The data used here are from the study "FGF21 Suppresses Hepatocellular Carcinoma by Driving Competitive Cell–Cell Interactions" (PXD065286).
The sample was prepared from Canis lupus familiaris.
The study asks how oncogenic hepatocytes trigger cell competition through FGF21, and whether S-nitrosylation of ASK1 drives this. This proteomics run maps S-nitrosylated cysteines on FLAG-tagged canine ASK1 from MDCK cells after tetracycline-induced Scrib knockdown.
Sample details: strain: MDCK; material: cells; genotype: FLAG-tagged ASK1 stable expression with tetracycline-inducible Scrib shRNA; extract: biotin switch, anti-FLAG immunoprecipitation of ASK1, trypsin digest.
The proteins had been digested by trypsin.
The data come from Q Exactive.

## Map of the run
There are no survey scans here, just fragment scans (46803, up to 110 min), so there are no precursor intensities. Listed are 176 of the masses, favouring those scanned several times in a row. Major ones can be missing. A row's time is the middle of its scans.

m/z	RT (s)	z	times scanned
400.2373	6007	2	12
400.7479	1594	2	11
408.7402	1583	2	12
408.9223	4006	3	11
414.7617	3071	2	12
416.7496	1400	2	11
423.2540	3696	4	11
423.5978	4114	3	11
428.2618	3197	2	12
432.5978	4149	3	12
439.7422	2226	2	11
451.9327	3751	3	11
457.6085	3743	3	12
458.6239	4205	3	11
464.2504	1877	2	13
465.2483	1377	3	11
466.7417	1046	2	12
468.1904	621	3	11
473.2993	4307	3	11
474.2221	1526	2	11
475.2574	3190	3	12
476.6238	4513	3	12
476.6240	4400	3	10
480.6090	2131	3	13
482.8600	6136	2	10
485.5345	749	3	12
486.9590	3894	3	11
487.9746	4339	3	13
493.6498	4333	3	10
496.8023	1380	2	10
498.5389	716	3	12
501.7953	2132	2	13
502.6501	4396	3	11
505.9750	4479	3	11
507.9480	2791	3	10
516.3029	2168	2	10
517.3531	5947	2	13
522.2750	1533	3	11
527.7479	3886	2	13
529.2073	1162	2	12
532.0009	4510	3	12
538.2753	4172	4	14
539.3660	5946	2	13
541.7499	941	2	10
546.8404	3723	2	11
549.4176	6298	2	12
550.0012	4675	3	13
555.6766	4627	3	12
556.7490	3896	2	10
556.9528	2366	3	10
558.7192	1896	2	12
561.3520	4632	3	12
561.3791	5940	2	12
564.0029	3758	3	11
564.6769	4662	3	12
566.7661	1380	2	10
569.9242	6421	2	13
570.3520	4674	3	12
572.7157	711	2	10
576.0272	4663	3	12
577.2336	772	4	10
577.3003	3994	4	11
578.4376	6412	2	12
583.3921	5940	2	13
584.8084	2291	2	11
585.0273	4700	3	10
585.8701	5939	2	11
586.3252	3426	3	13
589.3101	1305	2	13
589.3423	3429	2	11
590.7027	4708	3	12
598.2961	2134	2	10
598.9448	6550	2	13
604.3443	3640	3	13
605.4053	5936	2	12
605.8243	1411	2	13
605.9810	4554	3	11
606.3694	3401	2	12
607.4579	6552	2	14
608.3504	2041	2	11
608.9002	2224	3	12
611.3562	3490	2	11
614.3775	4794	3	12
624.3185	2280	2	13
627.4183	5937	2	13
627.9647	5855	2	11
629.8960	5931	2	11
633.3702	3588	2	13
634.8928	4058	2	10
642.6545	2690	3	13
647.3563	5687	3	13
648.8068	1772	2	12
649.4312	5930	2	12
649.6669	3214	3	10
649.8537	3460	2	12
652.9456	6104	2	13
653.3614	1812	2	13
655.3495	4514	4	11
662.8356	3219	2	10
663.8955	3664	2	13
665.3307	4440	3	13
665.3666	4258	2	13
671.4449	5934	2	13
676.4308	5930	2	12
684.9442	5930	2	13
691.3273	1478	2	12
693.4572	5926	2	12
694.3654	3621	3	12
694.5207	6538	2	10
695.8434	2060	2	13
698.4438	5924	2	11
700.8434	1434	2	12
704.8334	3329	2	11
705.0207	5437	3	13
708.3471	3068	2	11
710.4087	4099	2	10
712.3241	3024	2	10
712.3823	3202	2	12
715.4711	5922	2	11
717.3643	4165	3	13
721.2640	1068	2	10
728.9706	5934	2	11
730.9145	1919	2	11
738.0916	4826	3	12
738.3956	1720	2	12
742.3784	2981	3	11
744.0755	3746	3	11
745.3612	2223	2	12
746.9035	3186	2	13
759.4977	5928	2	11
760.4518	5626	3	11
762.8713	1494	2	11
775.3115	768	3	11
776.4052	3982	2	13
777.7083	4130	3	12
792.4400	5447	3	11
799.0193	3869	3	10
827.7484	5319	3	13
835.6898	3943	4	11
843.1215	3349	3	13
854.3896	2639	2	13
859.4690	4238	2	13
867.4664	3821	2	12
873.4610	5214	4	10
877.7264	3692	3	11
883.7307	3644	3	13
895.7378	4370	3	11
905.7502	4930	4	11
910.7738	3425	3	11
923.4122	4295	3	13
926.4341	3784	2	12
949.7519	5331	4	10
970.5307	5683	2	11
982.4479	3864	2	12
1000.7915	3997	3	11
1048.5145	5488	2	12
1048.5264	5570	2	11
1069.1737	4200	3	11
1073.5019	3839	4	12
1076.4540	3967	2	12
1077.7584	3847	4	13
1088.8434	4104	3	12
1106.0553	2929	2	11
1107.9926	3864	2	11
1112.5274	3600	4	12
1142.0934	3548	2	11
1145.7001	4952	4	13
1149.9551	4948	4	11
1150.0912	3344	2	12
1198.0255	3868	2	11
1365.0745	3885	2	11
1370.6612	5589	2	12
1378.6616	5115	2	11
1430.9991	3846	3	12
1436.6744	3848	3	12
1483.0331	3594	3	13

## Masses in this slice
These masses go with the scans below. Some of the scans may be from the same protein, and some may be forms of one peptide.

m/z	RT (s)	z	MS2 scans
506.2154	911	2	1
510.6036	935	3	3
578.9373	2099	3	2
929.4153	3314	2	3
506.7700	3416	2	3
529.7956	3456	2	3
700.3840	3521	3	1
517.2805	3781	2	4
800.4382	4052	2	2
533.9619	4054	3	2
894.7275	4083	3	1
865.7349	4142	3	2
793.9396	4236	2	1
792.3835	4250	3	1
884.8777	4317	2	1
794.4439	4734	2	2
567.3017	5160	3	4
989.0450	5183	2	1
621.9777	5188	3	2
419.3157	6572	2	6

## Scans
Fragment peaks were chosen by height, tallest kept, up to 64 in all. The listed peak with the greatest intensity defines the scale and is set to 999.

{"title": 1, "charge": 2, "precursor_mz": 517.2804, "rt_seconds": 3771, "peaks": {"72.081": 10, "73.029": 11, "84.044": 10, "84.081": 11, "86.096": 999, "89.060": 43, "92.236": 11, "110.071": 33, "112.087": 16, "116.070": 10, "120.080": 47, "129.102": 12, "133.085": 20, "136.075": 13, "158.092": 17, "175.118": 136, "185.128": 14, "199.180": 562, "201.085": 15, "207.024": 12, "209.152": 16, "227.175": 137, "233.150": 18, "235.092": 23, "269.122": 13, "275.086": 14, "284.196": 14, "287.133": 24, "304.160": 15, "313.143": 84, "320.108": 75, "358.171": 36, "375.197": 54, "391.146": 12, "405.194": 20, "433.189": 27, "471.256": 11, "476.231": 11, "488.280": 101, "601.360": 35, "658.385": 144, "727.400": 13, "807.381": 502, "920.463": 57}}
Annotated peaks: y_1 +R at 175.118, y_2 +E at 304.160, y_3 +A at 375.197, y_4 +L at 488.280, y_5 +L at 601.360, y_6 +G at 658.385, y_7 +C[+45.9877] at 807.381, y_8 +L at 920.463, b_2 +LL at 227.175, b_4 +C[+45.9877]G at 433.189, y_1-NH3 at 158.092, y_2-NH3 at 287.133, y_3-NH3 at 358.171, y_4-NH3 at 471.256, a_2 at 199.180, a_4 at 405.194, int. LA at 185.128, int. AE at 201.085, int. C[+45.9877]G at 207.024, int. GLL at 284.196, int. LC[+45.9877]G at 320.108, E-H2O immonium at 84.044, L/I immonium at 86.096, R-NH3 immonium at 112.087
Sequence: LLC[+45.9877]GLLAER (good, 90%)

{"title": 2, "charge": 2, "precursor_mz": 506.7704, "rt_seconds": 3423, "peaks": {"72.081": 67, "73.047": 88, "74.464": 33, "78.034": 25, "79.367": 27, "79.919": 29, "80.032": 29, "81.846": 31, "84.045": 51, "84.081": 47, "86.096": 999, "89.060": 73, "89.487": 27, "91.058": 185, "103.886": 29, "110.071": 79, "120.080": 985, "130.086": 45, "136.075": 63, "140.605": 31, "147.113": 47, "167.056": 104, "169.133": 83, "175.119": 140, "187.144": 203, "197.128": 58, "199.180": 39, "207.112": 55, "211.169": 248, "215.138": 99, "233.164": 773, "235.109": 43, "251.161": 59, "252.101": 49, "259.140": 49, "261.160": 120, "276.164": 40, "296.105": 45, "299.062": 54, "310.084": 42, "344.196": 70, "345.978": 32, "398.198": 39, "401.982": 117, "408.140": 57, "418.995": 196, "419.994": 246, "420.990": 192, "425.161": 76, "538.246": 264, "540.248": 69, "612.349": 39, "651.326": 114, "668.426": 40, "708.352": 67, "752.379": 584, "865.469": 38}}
Annotated peaks: y_1 +R at 175.119, y_2 +T at 276.164, y_3 +C[+45.9877] at 425.161, y_4 +L at 538.246, y_5 +I at 651.326, y_6 +T at 752.379, y_7 +I at 865.469, b_2 +FI at 261.160, y_2-NH3 at 259.140, y_3-NH3 at 408.140, b_3-H2O at 344.196, a_2 at 233.164, int. IT-CO at 187.144, int. IT-H2O at 197.128, int. IT at 215.138, L/I immonium at 86.096, F immonium at 120.080
Sequence: FITILC[+45.9877]TR (good, 90%)

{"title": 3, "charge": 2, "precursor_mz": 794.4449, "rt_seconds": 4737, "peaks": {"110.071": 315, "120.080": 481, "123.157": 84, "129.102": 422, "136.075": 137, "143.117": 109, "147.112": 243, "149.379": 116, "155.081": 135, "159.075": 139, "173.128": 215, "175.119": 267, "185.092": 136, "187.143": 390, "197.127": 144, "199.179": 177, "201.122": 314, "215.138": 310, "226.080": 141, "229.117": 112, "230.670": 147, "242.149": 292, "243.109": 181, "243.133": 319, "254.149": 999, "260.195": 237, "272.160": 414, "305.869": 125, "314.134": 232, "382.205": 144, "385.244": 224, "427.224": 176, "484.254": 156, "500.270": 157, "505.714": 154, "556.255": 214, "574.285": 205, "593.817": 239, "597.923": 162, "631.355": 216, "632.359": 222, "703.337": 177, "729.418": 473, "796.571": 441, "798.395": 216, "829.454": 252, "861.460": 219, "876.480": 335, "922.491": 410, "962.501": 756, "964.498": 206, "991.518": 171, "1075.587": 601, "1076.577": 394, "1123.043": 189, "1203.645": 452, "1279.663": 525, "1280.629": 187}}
Annotated peaks: y_1 +K at 147.112, y_2 +L at 260.195, y_7 at 861.460, y_8 +T at 962.501, y_9 +L at 1075.587, y_10 +Q at 1203.645, b_2 +AS at 159.075, b_3 +L at 272.160, b_4 +L at 385.244, y_1-H2O at 129.102, y_4-H2O at 500.270, y_10-NH3++ at 593.817, b_3-H2O at 254.149
Sequence: ASLLQLTTELEELK (firm, 99%)

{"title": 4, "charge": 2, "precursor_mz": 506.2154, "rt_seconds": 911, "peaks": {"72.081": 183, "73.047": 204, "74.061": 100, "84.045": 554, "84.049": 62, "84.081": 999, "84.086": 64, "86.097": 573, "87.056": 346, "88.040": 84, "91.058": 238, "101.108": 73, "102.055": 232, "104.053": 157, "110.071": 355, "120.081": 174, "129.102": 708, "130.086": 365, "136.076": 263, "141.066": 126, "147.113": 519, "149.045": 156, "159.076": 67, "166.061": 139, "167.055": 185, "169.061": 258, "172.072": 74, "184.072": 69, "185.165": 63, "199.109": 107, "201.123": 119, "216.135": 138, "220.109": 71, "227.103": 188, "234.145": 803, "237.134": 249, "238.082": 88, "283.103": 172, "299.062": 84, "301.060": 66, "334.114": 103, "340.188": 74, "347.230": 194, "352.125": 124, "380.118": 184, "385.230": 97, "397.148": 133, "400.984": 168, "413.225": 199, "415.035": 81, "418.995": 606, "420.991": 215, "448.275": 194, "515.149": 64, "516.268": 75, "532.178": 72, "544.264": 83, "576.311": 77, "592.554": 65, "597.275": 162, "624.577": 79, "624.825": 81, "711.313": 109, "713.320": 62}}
Annotated peaks: y_1 +K at 147.113, y_2 +S at 234.145, y_3 +L at 347.230, y_4 +T at 448.275, y_5 +C[+45.9877] at 597.275, y_6 +N at 711.313, y_1-H2O at 129.102, y_1-NH3 at 130.086, y_2-H2O at 216.135, b_2-H2O at 169.061, b_3-H2O at 283.103, b_4-H2O at 397.148, a_1 at 102.055, a_2 at 159.076, T immonium at 74.061, E-H2O immonium at 84.045, K-NH3 immonium at 84.081, L/I immonium at 86.097, N immonium at 87.056, K immonium at 101.108
Sequence: EGNNC[+45.9877]TLSK (good, 90%)

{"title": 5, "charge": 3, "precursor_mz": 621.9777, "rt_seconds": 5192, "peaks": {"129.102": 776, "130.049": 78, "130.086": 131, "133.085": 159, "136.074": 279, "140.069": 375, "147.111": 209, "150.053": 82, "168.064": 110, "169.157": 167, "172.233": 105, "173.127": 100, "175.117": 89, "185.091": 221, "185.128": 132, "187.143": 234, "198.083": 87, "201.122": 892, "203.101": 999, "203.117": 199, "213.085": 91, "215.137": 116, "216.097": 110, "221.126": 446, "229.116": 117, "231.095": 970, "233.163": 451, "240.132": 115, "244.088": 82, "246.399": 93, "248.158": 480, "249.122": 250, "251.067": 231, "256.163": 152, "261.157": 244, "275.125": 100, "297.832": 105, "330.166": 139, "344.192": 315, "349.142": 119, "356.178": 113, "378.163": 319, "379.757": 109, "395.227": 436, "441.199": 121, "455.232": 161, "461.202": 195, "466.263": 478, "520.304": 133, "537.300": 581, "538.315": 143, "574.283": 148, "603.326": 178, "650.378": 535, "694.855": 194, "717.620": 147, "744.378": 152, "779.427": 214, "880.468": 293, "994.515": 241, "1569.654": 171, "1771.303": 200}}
Annotated peaks: y_1 +K at 147.111, y_2 +T at 248.158, y_3 +F at 395.227, y_4 +A at 466.263, y_5 +A at 537.300, y_6 +L at 650.378, y_7 +E at 779.427, y_8 +T at 880.468, y_9 +N at 994.515, b_2 +TE at 231.095, b_3 +F at 378.163, y_1-H2O at 129.102, y_1-NH3 at 130.086, b_2-H2O at 213.085, b_5-H2O at 574.283, a_2 at 203.101, int. LAA at 256.163
Sequence: TEFLTFMNTELAAFTK (firm, 99%)

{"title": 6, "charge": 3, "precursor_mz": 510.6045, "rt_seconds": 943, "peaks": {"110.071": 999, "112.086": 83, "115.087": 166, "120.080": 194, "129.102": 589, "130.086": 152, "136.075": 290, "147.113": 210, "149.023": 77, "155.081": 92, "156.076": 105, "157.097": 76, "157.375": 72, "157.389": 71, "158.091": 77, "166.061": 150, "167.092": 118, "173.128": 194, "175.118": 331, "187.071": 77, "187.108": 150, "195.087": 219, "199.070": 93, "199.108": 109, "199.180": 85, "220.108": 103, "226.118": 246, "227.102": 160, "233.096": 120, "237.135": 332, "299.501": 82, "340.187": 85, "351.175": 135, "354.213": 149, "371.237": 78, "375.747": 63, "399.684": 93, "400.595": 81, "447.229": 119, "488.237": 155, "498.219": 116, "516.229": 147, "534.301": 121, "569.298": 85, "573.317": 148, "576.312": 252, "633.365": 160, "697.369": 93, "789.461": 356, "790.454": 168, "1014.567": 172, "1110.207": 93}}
Annotated peaks: y_1 +R at 175.118, y_3 +PV at 371.237, y_4 +Y at 534.301, y_5 +V at 633.365, y_7 +GV at 789.461, y_9 +PQ at 1014.567, y_10++ +H at 576.312, b_2 +HG at 195.087, b_5 +PSH at 516.229, b_8++ +PQG at 399.684, y_1-NH3 at 158.091, y_3-NH3 at 354.213, b_5-H2O at 498.219, a_2 at 167.092, a_5 at 488.237, int. GV-CO at 129.102, int. GP at 155.081, int. GV at 157.097, int. PQ at 226.118, H immonium at 110.071, R-NH3 immonium at 112.086, Y immonium at 136.075
Sequence: HGPSHPQGVVYPVR (firm, 99%)

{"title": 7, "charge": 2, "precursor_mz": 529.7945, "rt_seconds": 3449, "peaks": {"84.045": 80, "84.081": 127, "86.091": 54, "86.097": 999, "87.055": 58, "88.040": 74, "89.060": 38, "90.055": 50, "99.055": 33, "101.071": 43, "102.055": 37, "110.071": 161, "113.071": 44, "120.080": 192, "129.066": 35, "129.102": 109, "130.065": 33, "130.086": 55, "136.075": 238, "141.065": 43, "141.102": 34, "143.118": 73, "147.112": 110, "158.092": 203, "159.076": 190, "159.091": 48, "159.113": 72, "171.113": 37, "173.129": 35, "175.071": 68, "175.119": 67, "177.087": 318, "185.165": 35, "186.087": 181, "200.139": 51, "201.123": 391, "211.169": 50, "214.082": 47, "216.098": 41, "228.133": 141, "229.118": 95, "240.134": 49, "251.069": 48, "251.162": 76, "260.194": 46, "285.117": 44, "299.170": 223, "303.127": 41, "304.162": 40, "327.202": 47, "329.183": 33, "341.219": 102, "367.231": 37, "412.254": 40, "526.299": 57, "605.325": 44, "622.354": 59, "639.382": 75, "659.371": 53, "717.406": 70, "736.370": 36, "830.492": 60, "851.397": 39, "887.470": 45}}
Annotated peaks: y_1 +A at 90.055, y_2 +S at 177.087, b_2 +NA at 186.087, b_3 +L at 299.170, b_4 +L at 412.254, b_5 +N at 526.299, b_6 +L at 639.382, y_2-H2O at 159.076, y_4-H2O at 303.127, b_6-NH3 at 622.354, a_1 at 87.055, a_2 at 158.092, int. SS at 175.071, int. LN-CO at 200.139, int. LN at 228.133, int. NLV at 327.202, int. LLN at 341.219, L/I immonium at 86.097
Sequence: NALLNLVGSSA (firm, 99%)

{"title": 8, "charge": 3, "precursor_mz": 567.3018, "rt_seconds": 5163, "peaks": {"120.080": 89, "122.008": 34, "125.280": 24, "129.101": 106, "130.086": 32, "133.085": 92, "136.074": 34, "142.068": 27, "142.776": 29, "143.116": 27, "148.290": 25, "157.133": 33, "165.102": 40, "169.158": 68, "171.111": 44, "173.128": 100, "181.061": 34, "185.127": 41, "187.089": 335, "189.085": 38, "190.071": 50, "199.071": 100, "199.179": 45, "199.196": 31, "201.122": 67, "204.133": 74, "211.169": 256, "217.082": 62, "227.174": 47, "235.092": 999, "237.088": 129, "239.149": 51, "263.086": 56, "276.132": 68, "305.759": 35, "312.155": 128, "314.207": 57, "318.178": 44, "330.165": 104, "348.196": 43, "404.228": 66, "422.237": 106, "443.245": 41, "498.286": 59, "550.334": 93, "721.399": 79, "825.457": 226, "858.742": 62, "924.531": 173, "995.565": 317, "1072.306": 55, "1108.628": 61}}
Annotated peaks: y_2 +GK at 204.133, y_4 +FA at 422.237, y_5 +K at 550.334, y_7 +FQ at 825.457, y_8 +V at 924.531, y_9 +A at 995.565, y_9++ at 498.286, b_2 +C[+45.9877]I at 263.086, y_1-H2O at 129.101, y_1-NH3 at 130.086, y_4-H2O at 404.228, a_1 at 122.008, a_2 at 235.092, int. AV-CO at 143.116, int. IA-CO at 157.133, int. AV at 171.111, int. SL-CO at 173.128, int. IA at 185.127, int. ES-CO at 189.085, int. ES-H2O at 199.071, int. LI-CO at 199.179, int. SL at 201.122, int. ES at 217.082, int. LI at 227.174, int. FQ at 276.132, int. IES-H2O at 312.155, int. SLI at 314.207, int. AVF at 318.178, int. IES at 330.165, int. IESL at 443.245, F immonium at 120.080
Sequence: C[+45.9877]IESLIAVFQKFAGK (good, 90%)

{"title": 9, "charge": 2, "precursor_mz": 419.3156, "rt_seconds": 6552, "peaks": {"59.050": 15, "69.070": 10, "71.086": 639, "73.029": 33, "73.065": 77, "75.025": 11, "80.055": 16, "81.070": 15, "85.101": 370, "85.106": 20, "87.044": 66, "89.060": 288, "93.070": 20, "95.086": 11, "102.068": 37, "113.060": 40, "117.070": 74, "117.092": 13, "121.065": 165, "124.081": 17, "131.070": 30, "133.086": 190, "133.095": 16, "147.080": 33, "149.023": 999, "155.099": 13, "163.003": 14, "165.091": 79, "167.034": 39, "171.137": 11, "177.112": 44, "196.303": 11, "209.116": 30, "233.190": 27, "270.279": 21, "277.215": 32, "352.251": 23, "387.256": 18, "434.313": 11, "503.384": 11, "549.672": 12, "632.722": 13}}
Annotated peaks: no assignments
Sequence: no peptide assigned

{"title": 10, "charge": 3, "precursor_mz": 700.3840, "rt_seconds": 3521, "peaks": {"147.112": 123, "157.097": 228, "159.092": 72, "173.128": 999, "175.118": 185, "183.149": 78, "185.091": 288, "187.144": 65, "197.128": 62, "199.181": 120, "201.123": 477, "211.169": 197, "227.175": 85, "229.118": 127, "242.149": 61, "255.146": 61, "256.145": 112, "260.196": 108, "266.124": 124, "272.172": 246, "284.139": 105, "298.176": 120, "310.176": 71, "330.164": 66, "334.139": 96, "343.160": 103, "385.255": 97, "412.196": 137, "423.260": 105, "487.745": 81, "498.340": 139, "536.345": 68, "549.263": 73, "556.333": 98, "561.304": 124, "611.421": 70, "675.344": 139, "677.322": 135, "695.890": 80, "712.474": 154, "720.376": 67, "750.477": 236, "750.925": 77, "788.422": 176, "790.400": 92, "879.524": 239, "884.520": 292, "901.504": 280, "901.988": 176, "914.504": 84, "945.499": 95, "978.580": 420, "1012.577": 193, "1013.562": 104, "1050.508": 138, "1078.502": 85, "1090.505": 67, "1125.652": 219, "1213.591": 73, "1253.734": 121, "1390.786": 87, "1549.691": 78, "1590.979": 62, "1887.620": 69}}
Annotated peaks: y_1 +R at 175.118, y_2 +P at 272.172, y_3 +I at 385.255, y_4 +I at 498.340, y_5 +L at 611.421, y_6 +T at 712.474, y_8 +GD at 884.520, y_9 +Q at 1012.577, y_10 +L at 1125.652, y_11 +Q at 1253.734, y_12 +H at 1390.786, y_12++ at 695.890, y_15++ +PWQ at 901.504, b_2 +SP at 185.091, b_3 +L at 298.176, b_8++ at 487.745, b_16++ at 914.504, y_2-NH3 at 255.146, y_13-H2O++ at 750.925, a_2 at 157.097, int. DTL at 330.164, int. PWQ at 412.196, int. PWQHQL at 790.400, W immonium at 159.092
Sequence: SPLPWQHQLQGDTLIIPR (firm, 99%)

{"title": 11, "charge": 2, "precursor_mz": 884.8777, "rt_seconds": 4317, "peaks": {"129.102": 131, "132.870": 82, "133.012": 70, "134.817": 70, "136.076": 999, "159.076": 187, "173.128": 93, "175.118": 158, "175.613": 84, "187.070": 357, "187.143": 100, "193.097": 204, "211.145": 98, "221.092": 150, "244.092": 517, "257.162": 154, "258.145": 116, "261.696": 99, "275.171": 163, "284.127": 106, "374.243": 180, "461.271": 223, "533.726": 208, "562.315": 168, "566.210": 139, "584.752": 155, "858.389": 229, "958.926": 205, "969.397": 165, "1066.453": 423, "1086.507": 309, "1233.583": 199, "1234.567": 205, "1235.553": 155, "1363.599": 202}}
Annotated peaks: y_2 +QK at 275.171, y_3 +V at 374.243, y_4 +S at 461.271, y_5 +T at 562.315, y_7 +C[+45.9877]F at 858.389, y_9 +DI at 1086.507, y_10 +F at 1233.583, b_2 +DA at 187.070, b_3 +G at 244.092, y_1-H2O at 129.102, y_2-H2O at 257.162, y_2-NH3 at 258.145, a_2 at 159.076, int. GY-CO at 193.097, int. GY at 221.092, Y immonium at 136.076
Sequence: DAGYEFDIC[+45.9877]FTSVQK (good, 90%)

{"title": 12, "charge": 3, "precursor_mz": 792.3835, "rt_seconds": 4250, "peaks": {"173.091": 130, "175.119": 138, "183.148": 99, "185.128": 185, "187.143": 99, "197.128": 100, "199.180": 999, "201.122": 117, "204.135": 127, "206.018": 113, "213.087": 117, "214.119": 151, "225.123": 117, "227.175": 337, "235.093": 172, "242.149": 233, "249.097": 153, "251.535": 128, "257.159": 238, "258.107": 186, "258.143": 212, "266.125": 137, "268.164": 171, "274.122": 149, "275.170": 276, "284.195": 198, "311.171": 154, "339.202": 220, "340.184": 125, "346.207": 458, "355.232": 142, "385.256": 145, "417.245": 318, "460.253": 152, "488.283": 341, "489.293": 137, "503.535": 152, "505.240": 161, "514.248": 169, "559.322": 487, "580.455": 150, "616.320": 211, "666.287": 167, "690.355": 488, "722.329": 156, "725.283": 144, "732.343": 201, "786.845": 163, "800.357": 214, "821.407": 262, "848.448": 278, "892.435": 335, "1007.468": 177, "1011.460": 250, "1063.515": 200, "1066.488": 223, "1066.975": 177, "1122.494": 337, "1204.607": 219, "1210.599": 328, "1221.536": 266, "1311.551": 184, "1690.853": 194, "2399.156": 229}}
Annotated peaks: y_2 +QK at 275.170, y_3 +A at 346.207, y_4 +A at 417.245, y_5 +A at 488.283, y_6 +A at 559.322, y_7 +M at 690.355, y_8 +M at 821.407, y_9 +A at 892.435, y_10 +D at 1007.468, y_11 +D at 1122.494, y_12 +V at 1221.536, b_2 +IL at 227.175, b_3 +Q at 355.232, y_2-H2O at 257.159, y_2-NH3 at 258.143, y_19-NH3++ at 1066.488, a_2 at 199.180, int. AAA at 214.119, int. LQ at 242.149, int. QE at 258.107, int. HQ at 266.125, int. MAA at 274.122
Sequence: ILQEYIEHQVDDAMMAAAAQK (firm, 99%)

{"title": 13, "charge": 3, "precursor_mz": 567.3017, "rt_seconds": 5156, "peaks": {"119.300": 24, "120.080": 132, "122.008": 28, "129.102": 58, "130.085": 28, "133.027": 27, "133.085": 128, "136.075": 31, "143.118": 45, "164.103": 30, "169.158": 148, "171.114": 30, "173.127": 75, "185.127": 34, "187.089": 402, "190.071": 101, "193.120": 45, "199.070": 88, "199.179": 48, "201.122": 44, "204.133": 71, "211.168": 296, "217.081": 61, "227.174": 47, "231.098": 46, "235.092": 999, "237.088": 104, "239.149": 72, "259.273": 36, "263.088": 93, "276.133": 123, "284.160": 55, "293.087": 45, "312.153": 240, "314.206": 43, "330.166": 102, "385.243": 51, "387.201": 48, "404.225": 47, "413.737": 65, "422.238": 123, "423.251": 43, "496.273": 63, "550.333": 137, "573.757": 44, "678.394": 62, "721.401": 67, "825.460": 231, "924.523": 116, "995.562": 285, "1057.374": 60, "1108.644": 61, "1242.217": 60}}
The same precursor as scan 8 and at about the same time. The peaks in common include scan 8's b_2, y_2, y_4, y_5, y_7, y_8 and y_9.
Annotated peaks: y_2 +GK at 204.133, y_4 +FA at 422.238, y_5 +K at 550.333, y_6 +Q at 678.394, y_7 +F at 825.460, y_8 +V at 924.523, y_9 +A at 995.562, y_10 +I at 1108.644, b_2 +C[+45.9877]I at 263.088, y_1-H2O at 129.102, y_1-NH3 at 130.085, y_4-H2O at 404.225, a_1 at 122.008, a_2 at 235.092, int. AV-CO at 143.118, int. AV at 171.114, int. SL-CO at 173.127, int. IA at 185.127, int. ES-H2O at 199.070, int. LI-CO at 199.179, int. SL at 201.122, int. ES at 217.081, int. LI at 227.174, int. FQ at 276.133, int. IES-H2O at 312.153, int. SLI at 314.206, int. IES at 330.166, int. SLIA at 385.243, F immonium at 120.080
Sequence: C[+45.9877]IESLIAVFQKFAGK (good, 90%)

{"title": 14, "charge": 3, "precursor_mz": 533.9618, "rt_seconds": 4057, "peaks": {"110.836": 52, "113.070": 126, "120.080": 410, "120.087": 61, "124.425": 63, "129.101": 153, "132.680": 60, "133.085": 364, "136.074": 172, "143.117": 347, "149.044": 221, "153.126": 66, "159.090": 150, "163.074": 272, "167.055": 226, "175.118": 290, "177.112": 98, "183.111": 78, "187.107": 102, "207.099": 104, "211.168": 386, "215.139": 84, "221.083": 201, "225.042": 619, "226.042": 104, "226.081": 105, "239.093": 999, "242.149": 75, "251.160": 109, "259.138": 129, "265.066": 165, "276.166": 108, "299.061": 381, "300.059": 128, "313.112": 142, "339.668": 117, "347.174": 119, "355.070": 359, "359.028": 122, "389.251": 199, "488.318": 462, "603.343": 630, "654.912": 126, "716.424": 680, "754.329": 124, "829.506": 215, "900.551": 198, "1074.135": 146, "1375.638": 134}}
Annotated peaks: y_1 +R at 175.118, y_2 +T at 276.166, y_3 +L at 389.251, y_4 +V at 488.318, y_5 +D at 603.343, y_6 +I at 716.424, y_7 +I at 829.506, y_8 +A at 900.551, y_2-NH3 at 259.138, b_8-NH3 at 754.329, a_2 at 143.117
Sequence: GIGTNEQAIIDVLTR (firm, 99%)

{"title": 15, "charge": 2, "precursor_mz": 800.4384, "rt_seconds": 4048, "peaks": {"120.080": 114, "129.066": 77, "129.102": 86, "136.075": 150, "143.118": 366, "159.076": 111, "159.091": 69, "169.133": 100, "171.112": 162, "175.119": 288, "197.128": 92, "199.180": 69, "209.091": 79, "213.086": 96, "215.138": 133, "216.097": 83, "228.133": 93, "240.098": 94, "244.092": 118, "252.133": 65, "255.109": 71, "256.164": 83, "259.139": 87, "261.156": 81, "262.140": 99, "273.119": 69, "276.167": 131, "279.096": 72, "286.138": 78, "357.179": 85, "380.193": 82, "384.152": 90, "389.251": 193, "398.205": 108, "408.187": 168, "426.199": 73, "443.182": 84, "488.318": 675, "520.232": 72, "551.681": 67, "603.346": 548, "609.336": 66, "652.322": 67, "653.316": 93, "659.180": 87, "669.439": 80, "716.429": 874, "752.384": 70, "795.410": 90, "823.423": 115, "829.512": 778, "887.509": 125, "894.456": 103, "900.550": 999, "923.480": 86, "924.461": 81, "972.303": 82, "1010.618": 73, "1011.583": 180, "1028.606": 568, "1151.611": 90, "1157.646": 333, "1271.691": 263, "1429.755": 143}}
Same neutral mass as scan 14, at another charge and at about the same time. Recurring here: that scan's y_1, y_2, y_3, y_4, y_5, y_6, y_7 and y_8.
Annotated peaks: y_1 +R at 175.119, y_2 +T at 276.167, y_3 +L at 389.251, y_4 +V at 488.318, y_5 +D at 603.346, y_6 +I at 716.429, y_7 +I at 829.512, y_8 +A at 900.550, y_9 +Q at 1028.606, y_10 +E at 1157.646, y_11 +N at 1271.691, y_13 +GT at 1429.755, b_2 +GI at 171.112, b_3 +G at 228.133, y_2-NH3 at 259.139, y_9-NH3 at 1011.583, b_5-NH3 at 426.199, a_2 at 143.118, int. GT at 159.076, int. LT-H2O at 197.128, int. LT at 215.138, int. TN at 216.097, int. NE at 244.092, int. GTN-H2O at 255.109, int. GTN at 273.119
Sequence: GIGTNEQAIIDVLTR (firm, 99%)

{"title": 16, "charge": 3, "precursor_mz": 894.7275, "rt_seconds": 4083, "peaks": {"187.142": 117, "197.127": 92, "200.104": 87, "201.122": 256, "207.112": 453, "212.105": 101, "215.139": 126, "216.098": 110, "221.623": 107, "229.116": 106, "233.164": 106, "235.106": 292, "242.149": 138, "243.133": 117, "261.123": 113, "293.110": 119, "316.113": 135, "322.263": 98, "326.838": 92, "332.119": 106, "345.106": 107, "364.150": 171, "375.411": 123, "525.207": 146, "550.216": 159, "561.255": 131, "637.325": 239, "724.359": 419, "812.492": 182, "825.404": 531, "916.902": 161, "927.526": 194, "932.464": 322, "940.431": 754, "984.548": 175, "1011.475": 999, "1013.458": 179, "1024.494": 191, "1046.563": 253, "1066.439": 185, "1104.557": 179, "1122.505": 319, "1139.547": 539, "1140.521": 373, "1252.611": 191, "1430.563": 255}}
Annotated peaks: y_5 at 637.325, y_6 +S at 724.359, y_7 +T at 825.404, y_8 +D at 940.431, y_9 +A at 1011.475, y_10 +Q at 1139.547, y_11 +I at 1252.611, b_2 +AY at 235.106, b_3 +E at 364.150, b_5 +AD at 550.216, b_13 at 1430.563, y_10-NH3 at 1122.505, y_10-H2O++ at 561.255, a_2 at 207.112, int. QA at 200.104, int. SL at 201.122, int. LE-CO at 215.139, int. DI at 229.116, int. IQ at 242.149, int. LE at 243.133, int. YE at 293.110, int. EAD at 316.113
Sequence: AYEADYGSSLEEDIQADTSGYLER (good, 90%)

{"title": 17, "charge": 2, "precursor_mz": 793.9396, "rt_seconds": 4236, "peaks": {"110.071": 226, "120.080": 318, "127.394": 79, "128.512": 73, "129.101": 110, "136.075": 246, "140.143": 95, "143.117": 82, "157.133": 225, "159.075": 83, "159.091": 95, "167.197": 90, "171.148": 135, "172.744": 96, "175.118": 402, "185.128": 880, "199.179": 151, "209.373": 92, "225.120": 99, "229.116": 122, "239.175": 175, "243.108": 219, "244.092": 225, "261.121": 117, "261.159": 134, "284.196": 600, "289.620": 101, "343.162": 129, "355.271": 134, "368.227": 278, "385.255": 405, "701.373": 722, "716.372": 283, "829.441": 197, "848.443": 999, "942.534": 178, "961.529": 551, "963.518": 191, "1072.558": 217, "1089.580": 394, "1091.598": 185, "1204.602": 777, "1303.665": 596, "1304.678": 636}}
Annotated peaks: y_1 +R at 175.118, y_3 +PI at 385.255, y_6 +GMQ at 701.373, y_7 +F at 848.443, y_8 +L at 961.529, y_9 +Q at 1089.580, y_10 +D at 1204.602, y_11 +V at 1303.665, b_2 +LA at 185.128, b_3 +V at 284.196, y_3-NH3 at 368.227, y_9-NH3 at 1072.558, a_2 at 157.133, int. DQ at 244.092, int. LF at 261.159, int. VDQ at 343.162, F immonium at 120.080, y_11 13C at 1304.678
Sequence: LAVVDQLFGMQPIR (firm, 99%)

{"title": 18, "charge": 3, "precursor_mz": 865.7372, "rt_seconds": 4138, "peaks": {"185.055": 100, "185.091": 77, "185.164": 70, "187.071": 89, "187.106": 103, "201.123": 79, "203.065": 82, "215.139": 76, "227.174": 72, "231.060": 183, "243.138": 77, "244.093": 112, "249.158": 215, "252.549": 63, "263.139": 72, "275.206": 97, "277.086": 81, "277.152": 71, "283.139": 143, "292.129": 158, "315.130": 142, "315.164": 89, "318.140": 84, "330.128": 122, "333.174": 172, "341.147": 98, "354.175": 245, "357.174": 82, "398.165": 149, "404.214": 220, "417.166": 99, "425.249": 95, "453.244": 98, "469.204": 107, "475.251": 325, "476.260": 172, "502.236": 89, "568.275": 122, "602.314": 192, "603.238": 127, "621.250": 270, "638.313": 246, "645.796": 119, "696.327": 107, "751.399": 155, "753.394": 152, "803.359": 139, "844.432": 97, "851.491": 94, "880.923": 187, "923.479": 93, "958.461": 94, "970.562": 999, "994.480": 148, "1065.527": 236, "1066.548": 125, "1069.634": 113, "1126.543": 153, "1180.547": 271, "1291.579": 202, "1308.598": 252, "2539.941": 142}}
Annotated peaks: y_3 +GEK at 333.174, y_4 +A at 404.214, y_5 +A at 475.251, y_6 +Y at 638.313, y_7 +L at 751.399, y_9 +QD at 994.480, y_10 +A at 1065.527, y_11 +D at 1180.547, y_12 +Q at 1308.598, y_17++ at 880.923, b_2 +DD at 231.060, b_3 +V at 330.128, b_4 +S at 417.166, b_6 +GF at 621.250, y_3-H2O at 315.164, y_12-NH3 at 1291.579, y_12-H2O++ at 645.796, b_6-H2O at 603.238, a_2 at 203.065, int. PGQ at 283.139, int. SGF at 292.129, int. QDA at 315.130, int. PGQA at 354.175, int. QDL at 357.174, int. DPGQ at 398.165, int. PGQAV at 453.244
Sequence: DDVSGFVDPGQAVQDAQDLYAAGEK (firm, 99%)

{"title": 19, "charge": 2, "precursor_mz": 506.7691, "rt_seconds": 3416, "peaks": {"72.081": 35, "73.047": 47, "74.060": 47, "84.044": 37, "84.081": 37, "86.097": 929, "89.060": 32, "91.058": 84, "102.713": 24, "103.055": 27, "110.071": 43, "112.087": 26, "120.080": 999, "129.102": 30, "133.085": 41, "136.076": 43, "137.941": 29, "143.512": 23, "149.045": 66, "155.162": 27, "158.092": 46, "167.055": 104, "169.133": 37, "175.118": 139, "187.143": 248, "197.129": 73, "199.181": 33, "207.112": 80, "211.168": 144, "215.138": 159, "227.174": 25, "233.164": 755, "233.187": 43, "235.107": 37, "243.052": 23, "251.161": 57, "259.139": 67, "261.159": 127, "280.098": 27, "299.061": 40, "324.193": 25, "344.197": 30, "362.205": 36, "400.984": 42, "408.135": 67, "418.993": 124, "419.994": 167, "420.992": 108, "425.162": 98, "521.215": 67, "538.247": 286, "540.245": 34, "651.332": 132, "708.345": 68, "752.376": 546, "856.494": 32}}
Same precursor as scan 2 and at about the same time. The peaks in common include scan 2's b_2, y_1, y_3, y_4, y_5 and y_6.
Annotated peaks: y_1 +R at 175.118, y_3 +C[+45.9877]T at 425.162, y_4 +L at 538.247, y_5 +I at 651.332, y_6 +T at 752.376, b_2 +FI at 261.159, b_3 +T at 362.205, y_1-NH3 at 158.092, y_2-NH3 at 259.139, y_3-NH3 at 408.135, y_4-NH3 at 521.215, b_3-H2O at 344.197, a_2 at 233.164, int. IT-CO at 187.143, int. IT-H2O at 197.129, int. IL-CO at 199.181, int. IT at 215.138, int. IL at 227.174, T immonium at 74.060, L/I immonium at 86.097, R-NH3 immonium at 112.087, F immonium at 120.080
Sequence: FITILC[+45.9877]TR (good, 90%)

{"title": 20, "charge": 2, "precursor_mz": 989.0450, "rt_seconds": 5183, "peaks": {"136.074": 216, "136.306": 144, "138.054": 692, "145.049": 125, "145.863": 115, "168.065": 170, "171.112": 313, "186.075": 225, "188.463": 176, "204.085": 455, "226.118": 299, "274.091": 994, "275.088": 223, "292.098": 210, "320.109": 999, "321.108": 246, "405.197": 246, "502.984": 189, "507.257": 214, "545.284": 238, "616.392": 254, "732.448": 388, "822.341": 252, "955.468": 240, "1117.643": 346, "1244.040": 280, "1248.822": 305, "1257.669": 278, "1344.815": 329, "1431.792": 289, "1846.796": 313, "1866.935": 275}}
Annotated peaks: y_11 at 1117.643, y_15 at 1431.792, b_2 +IG at 171.112, b_3 +C[+45.9877] at 320.109
Sequence: IGC[+45.9877]LLSGGLDSSLVAATLLK (good, 90%)

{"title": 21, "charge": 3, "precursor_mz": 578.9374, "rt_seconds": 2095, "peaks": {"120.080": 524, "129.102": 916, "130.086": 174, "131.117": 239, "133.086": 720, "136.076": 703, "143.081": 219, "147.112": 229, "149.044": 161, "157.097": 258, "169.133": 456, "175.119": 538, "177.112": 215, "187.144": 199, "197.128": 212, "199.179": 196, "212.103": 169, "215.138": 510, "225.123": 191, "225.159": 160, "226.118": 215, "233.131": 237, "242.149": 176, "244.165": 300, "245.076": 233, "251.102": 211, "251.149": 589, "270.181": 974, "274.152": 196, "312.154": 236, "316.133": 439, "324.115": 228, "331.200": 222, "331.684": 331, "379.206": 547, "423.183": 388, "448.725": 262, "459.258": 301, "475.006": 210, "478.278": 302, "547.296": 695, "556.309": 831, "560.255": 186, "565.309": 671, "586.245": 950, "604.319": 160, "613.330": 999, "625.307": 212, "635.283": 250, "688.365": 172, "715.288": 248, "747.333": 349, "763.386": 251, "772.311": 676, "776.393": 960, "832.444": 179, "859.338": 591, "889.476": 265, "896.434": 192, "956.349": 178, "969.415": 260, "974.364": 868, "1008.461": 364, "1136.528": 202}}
Annotated peaks: y_1 +R at 175.119, y_2 +C[+45.9877] at 324.115, y_3 +V at 423.183, y_4 +Y at 586.245, y_5 +E at 715.288, y_6 +G at 772.311, y_7 +S at 859.338, y_8 +D at 974.364, b_2 +LH at 251.149, b_3 +Q at 379.206, b_4 +V at 478.278, b_5 +S at 565.309, b_6++ +P at 331.684, y_8-H2O at 956.349, b_5-H2O at 547.296, b_5-H2O++ at 274.152, int. PVD at 312.154, Y immonium at 136.076
Sequence: LHQVSPVDSGEYVC[+45.9877]R (good, 90%)

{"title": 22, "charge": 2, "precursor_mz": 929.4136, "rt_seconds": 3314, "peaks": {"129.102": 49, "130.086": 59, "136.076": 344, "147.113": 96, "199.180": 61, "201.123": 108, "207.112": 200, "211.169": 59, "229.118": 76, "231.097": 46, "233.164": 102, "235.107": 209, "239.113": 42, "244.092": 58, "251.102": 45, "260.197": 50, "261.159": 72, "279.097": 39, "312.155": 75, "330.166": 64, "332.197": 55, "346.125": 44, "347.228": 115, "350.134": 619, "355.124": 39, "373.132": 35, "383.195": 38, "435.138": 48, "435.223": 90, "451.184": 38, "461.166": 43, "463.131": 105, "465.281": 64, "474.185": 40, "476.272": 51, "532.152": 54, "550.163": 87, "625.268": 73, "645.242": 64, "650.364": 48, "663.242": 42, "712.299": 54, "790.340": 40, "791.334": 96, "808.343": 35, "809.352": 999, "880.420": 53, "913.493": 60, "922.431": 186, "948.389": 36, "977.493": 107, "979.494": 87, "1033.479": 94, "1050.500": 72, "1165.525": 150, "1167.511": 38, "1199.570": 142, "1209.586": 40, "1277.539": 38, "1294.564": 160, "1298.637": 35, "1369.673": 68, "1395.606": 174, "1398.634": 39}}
Annotated peaks: y_1 +K at 147.113, y_2 +L at 260.197, y_3 +S at 347.228, y_4 +E at 476.272, y_5 +C[+45.9877] at 625.268, y_6 +S at 712.299, y_7 +P at 809.352, y_8 +L at 922.431, y_9 +Q at 1050.500, y_10 +D at 1165.525, y_11 +E at 1294.564, y_12 +T at 1395.606, b_2 +YA at 235.107, b_3 +D at 350.134, b_7 at 808.343, y_1-H2O at 129.102, y_1-NH3 at 130.086, y_7-H2O at 791.334, y_9-NH3 at 1033.479, y_11-NH3 at 1277.539, a_2 at 207.112, int. SL at 201.123, int. DL at 229.118, int. TE at 231.097, int. DQ at 244.092, int. DLT-H2O at 312.155, int. DLT at 330.166, int. TED at 346.125, int. EDQ-H2O at 355.124, int. EDQ at 373.132, int. PSC[+45.9877]E at 463.131, int. TEDQ at 474.185, int. PSC[+45.9877]ES at 550.163, int. PSC[+45.9877]ESL at 663.242, Y immonium at 136.076
Sequence: YADLTEDQLPSC[+45.9877]ESLK (good, 90%)

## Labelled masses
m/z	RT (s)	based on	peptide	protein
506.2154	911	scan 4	EGNNC[+45.9877]TLSK	Protein S100-A11 (A0A8C0MW56)
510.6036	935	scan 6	HGPSHPQGVVYPVR	HSPG2
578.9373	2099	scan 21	LHQVSPVDSGEYVC[+45.9877]R	HSPG2
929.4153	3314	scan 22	YADLTEDQLPSC[+45.9877]ESLK	PGAM1
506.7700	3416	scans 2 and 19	FITILC[+45.9877]TR	Annexin (A0A8C0R9F9)
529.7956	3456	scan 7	NALLNLVGSSA	Annexin (A0A8C0R9F9)
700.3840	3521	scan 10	SPLPWQHQLQGDTLIIPR	HSPG2
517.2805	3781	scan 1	LLC[+45.9877]GLLAER	MIF
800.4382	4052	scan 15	GIGTNEQAIIDVLTR	Annexin (A0A8C0R9F9)
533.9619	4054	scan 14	GIGTNEQAIIDVLTR	Annexin (A0A8C0R9F9)
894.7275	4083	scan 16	AYEADYGSSLEEDIQADTSGYLER	Annexin (A0A8C0R9F9)
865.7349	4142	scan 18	DDVSGFVDPGQAVQDAQDLYAAGEK	Annexin (A0A8C0R9F9)
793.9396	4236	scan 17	LAVVDQLFGMQPIR	ASNS
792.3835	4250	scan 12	ILQEYIEHQVDDAMMAAAAQK	ASNS
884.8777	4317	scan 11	DAGYEFDIC[+45.9877]FTSVQK	PGAM1
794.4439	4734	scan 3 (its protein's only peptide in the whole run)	ASLLQLTTELEELK	SPC24 (rests on one peptide)
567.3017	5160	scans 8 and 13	C[+45.9877]IESLIAVFQKFAGK	Protein S100-A11 (A0A8C0MW56)
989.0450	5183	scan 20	IGC[+45.9877]LLSGGLDSSLVAATLLK	ASNS
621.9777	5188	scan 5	TEFLTFMNTELAAFTK	Protein S100-A11 (A0A8C0MW56)
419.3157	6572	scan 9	unassigned	-

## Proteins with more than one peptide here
- Scans 2, 7, 14, 15, 16, 18 and 19: 5 peptides of Annexin (A0A8C0R9F9). These scans cover residues 50-64, 148-171, 182-206, 215-222 and 331-341 of its 341 residues.
- Scans 4, 5, 8 and 13: 3 peptides of Protein S100-A11 (A0A8C0MW56). These scans cover residues 269-308 of its 359 residues.
- Scans 6, 10 and 21: 3 peptides of Basement membrane-specific heparan sulfate proteoglycan core protein (HSPG2, A0A8C0M575). These scans cover residues 2133-2147, 2459-2472 and 3184-3201 of its 4392 residues.
- Scans 11 and 22: 2 peptides of Phosphoglycerate mutase (PGAM1, A0A8C0RRN5). These scans cover residues 47-61 and 142-157 of its 254 residues.
- Scans 12, 17 and 20: 3 peptides of Asparagine synthetase [glutamine-hydrolyzing] (ASNS, A0A8P0PR34). These scans cover residues 50-63, 254-273 and 485-505 of its 562 residues.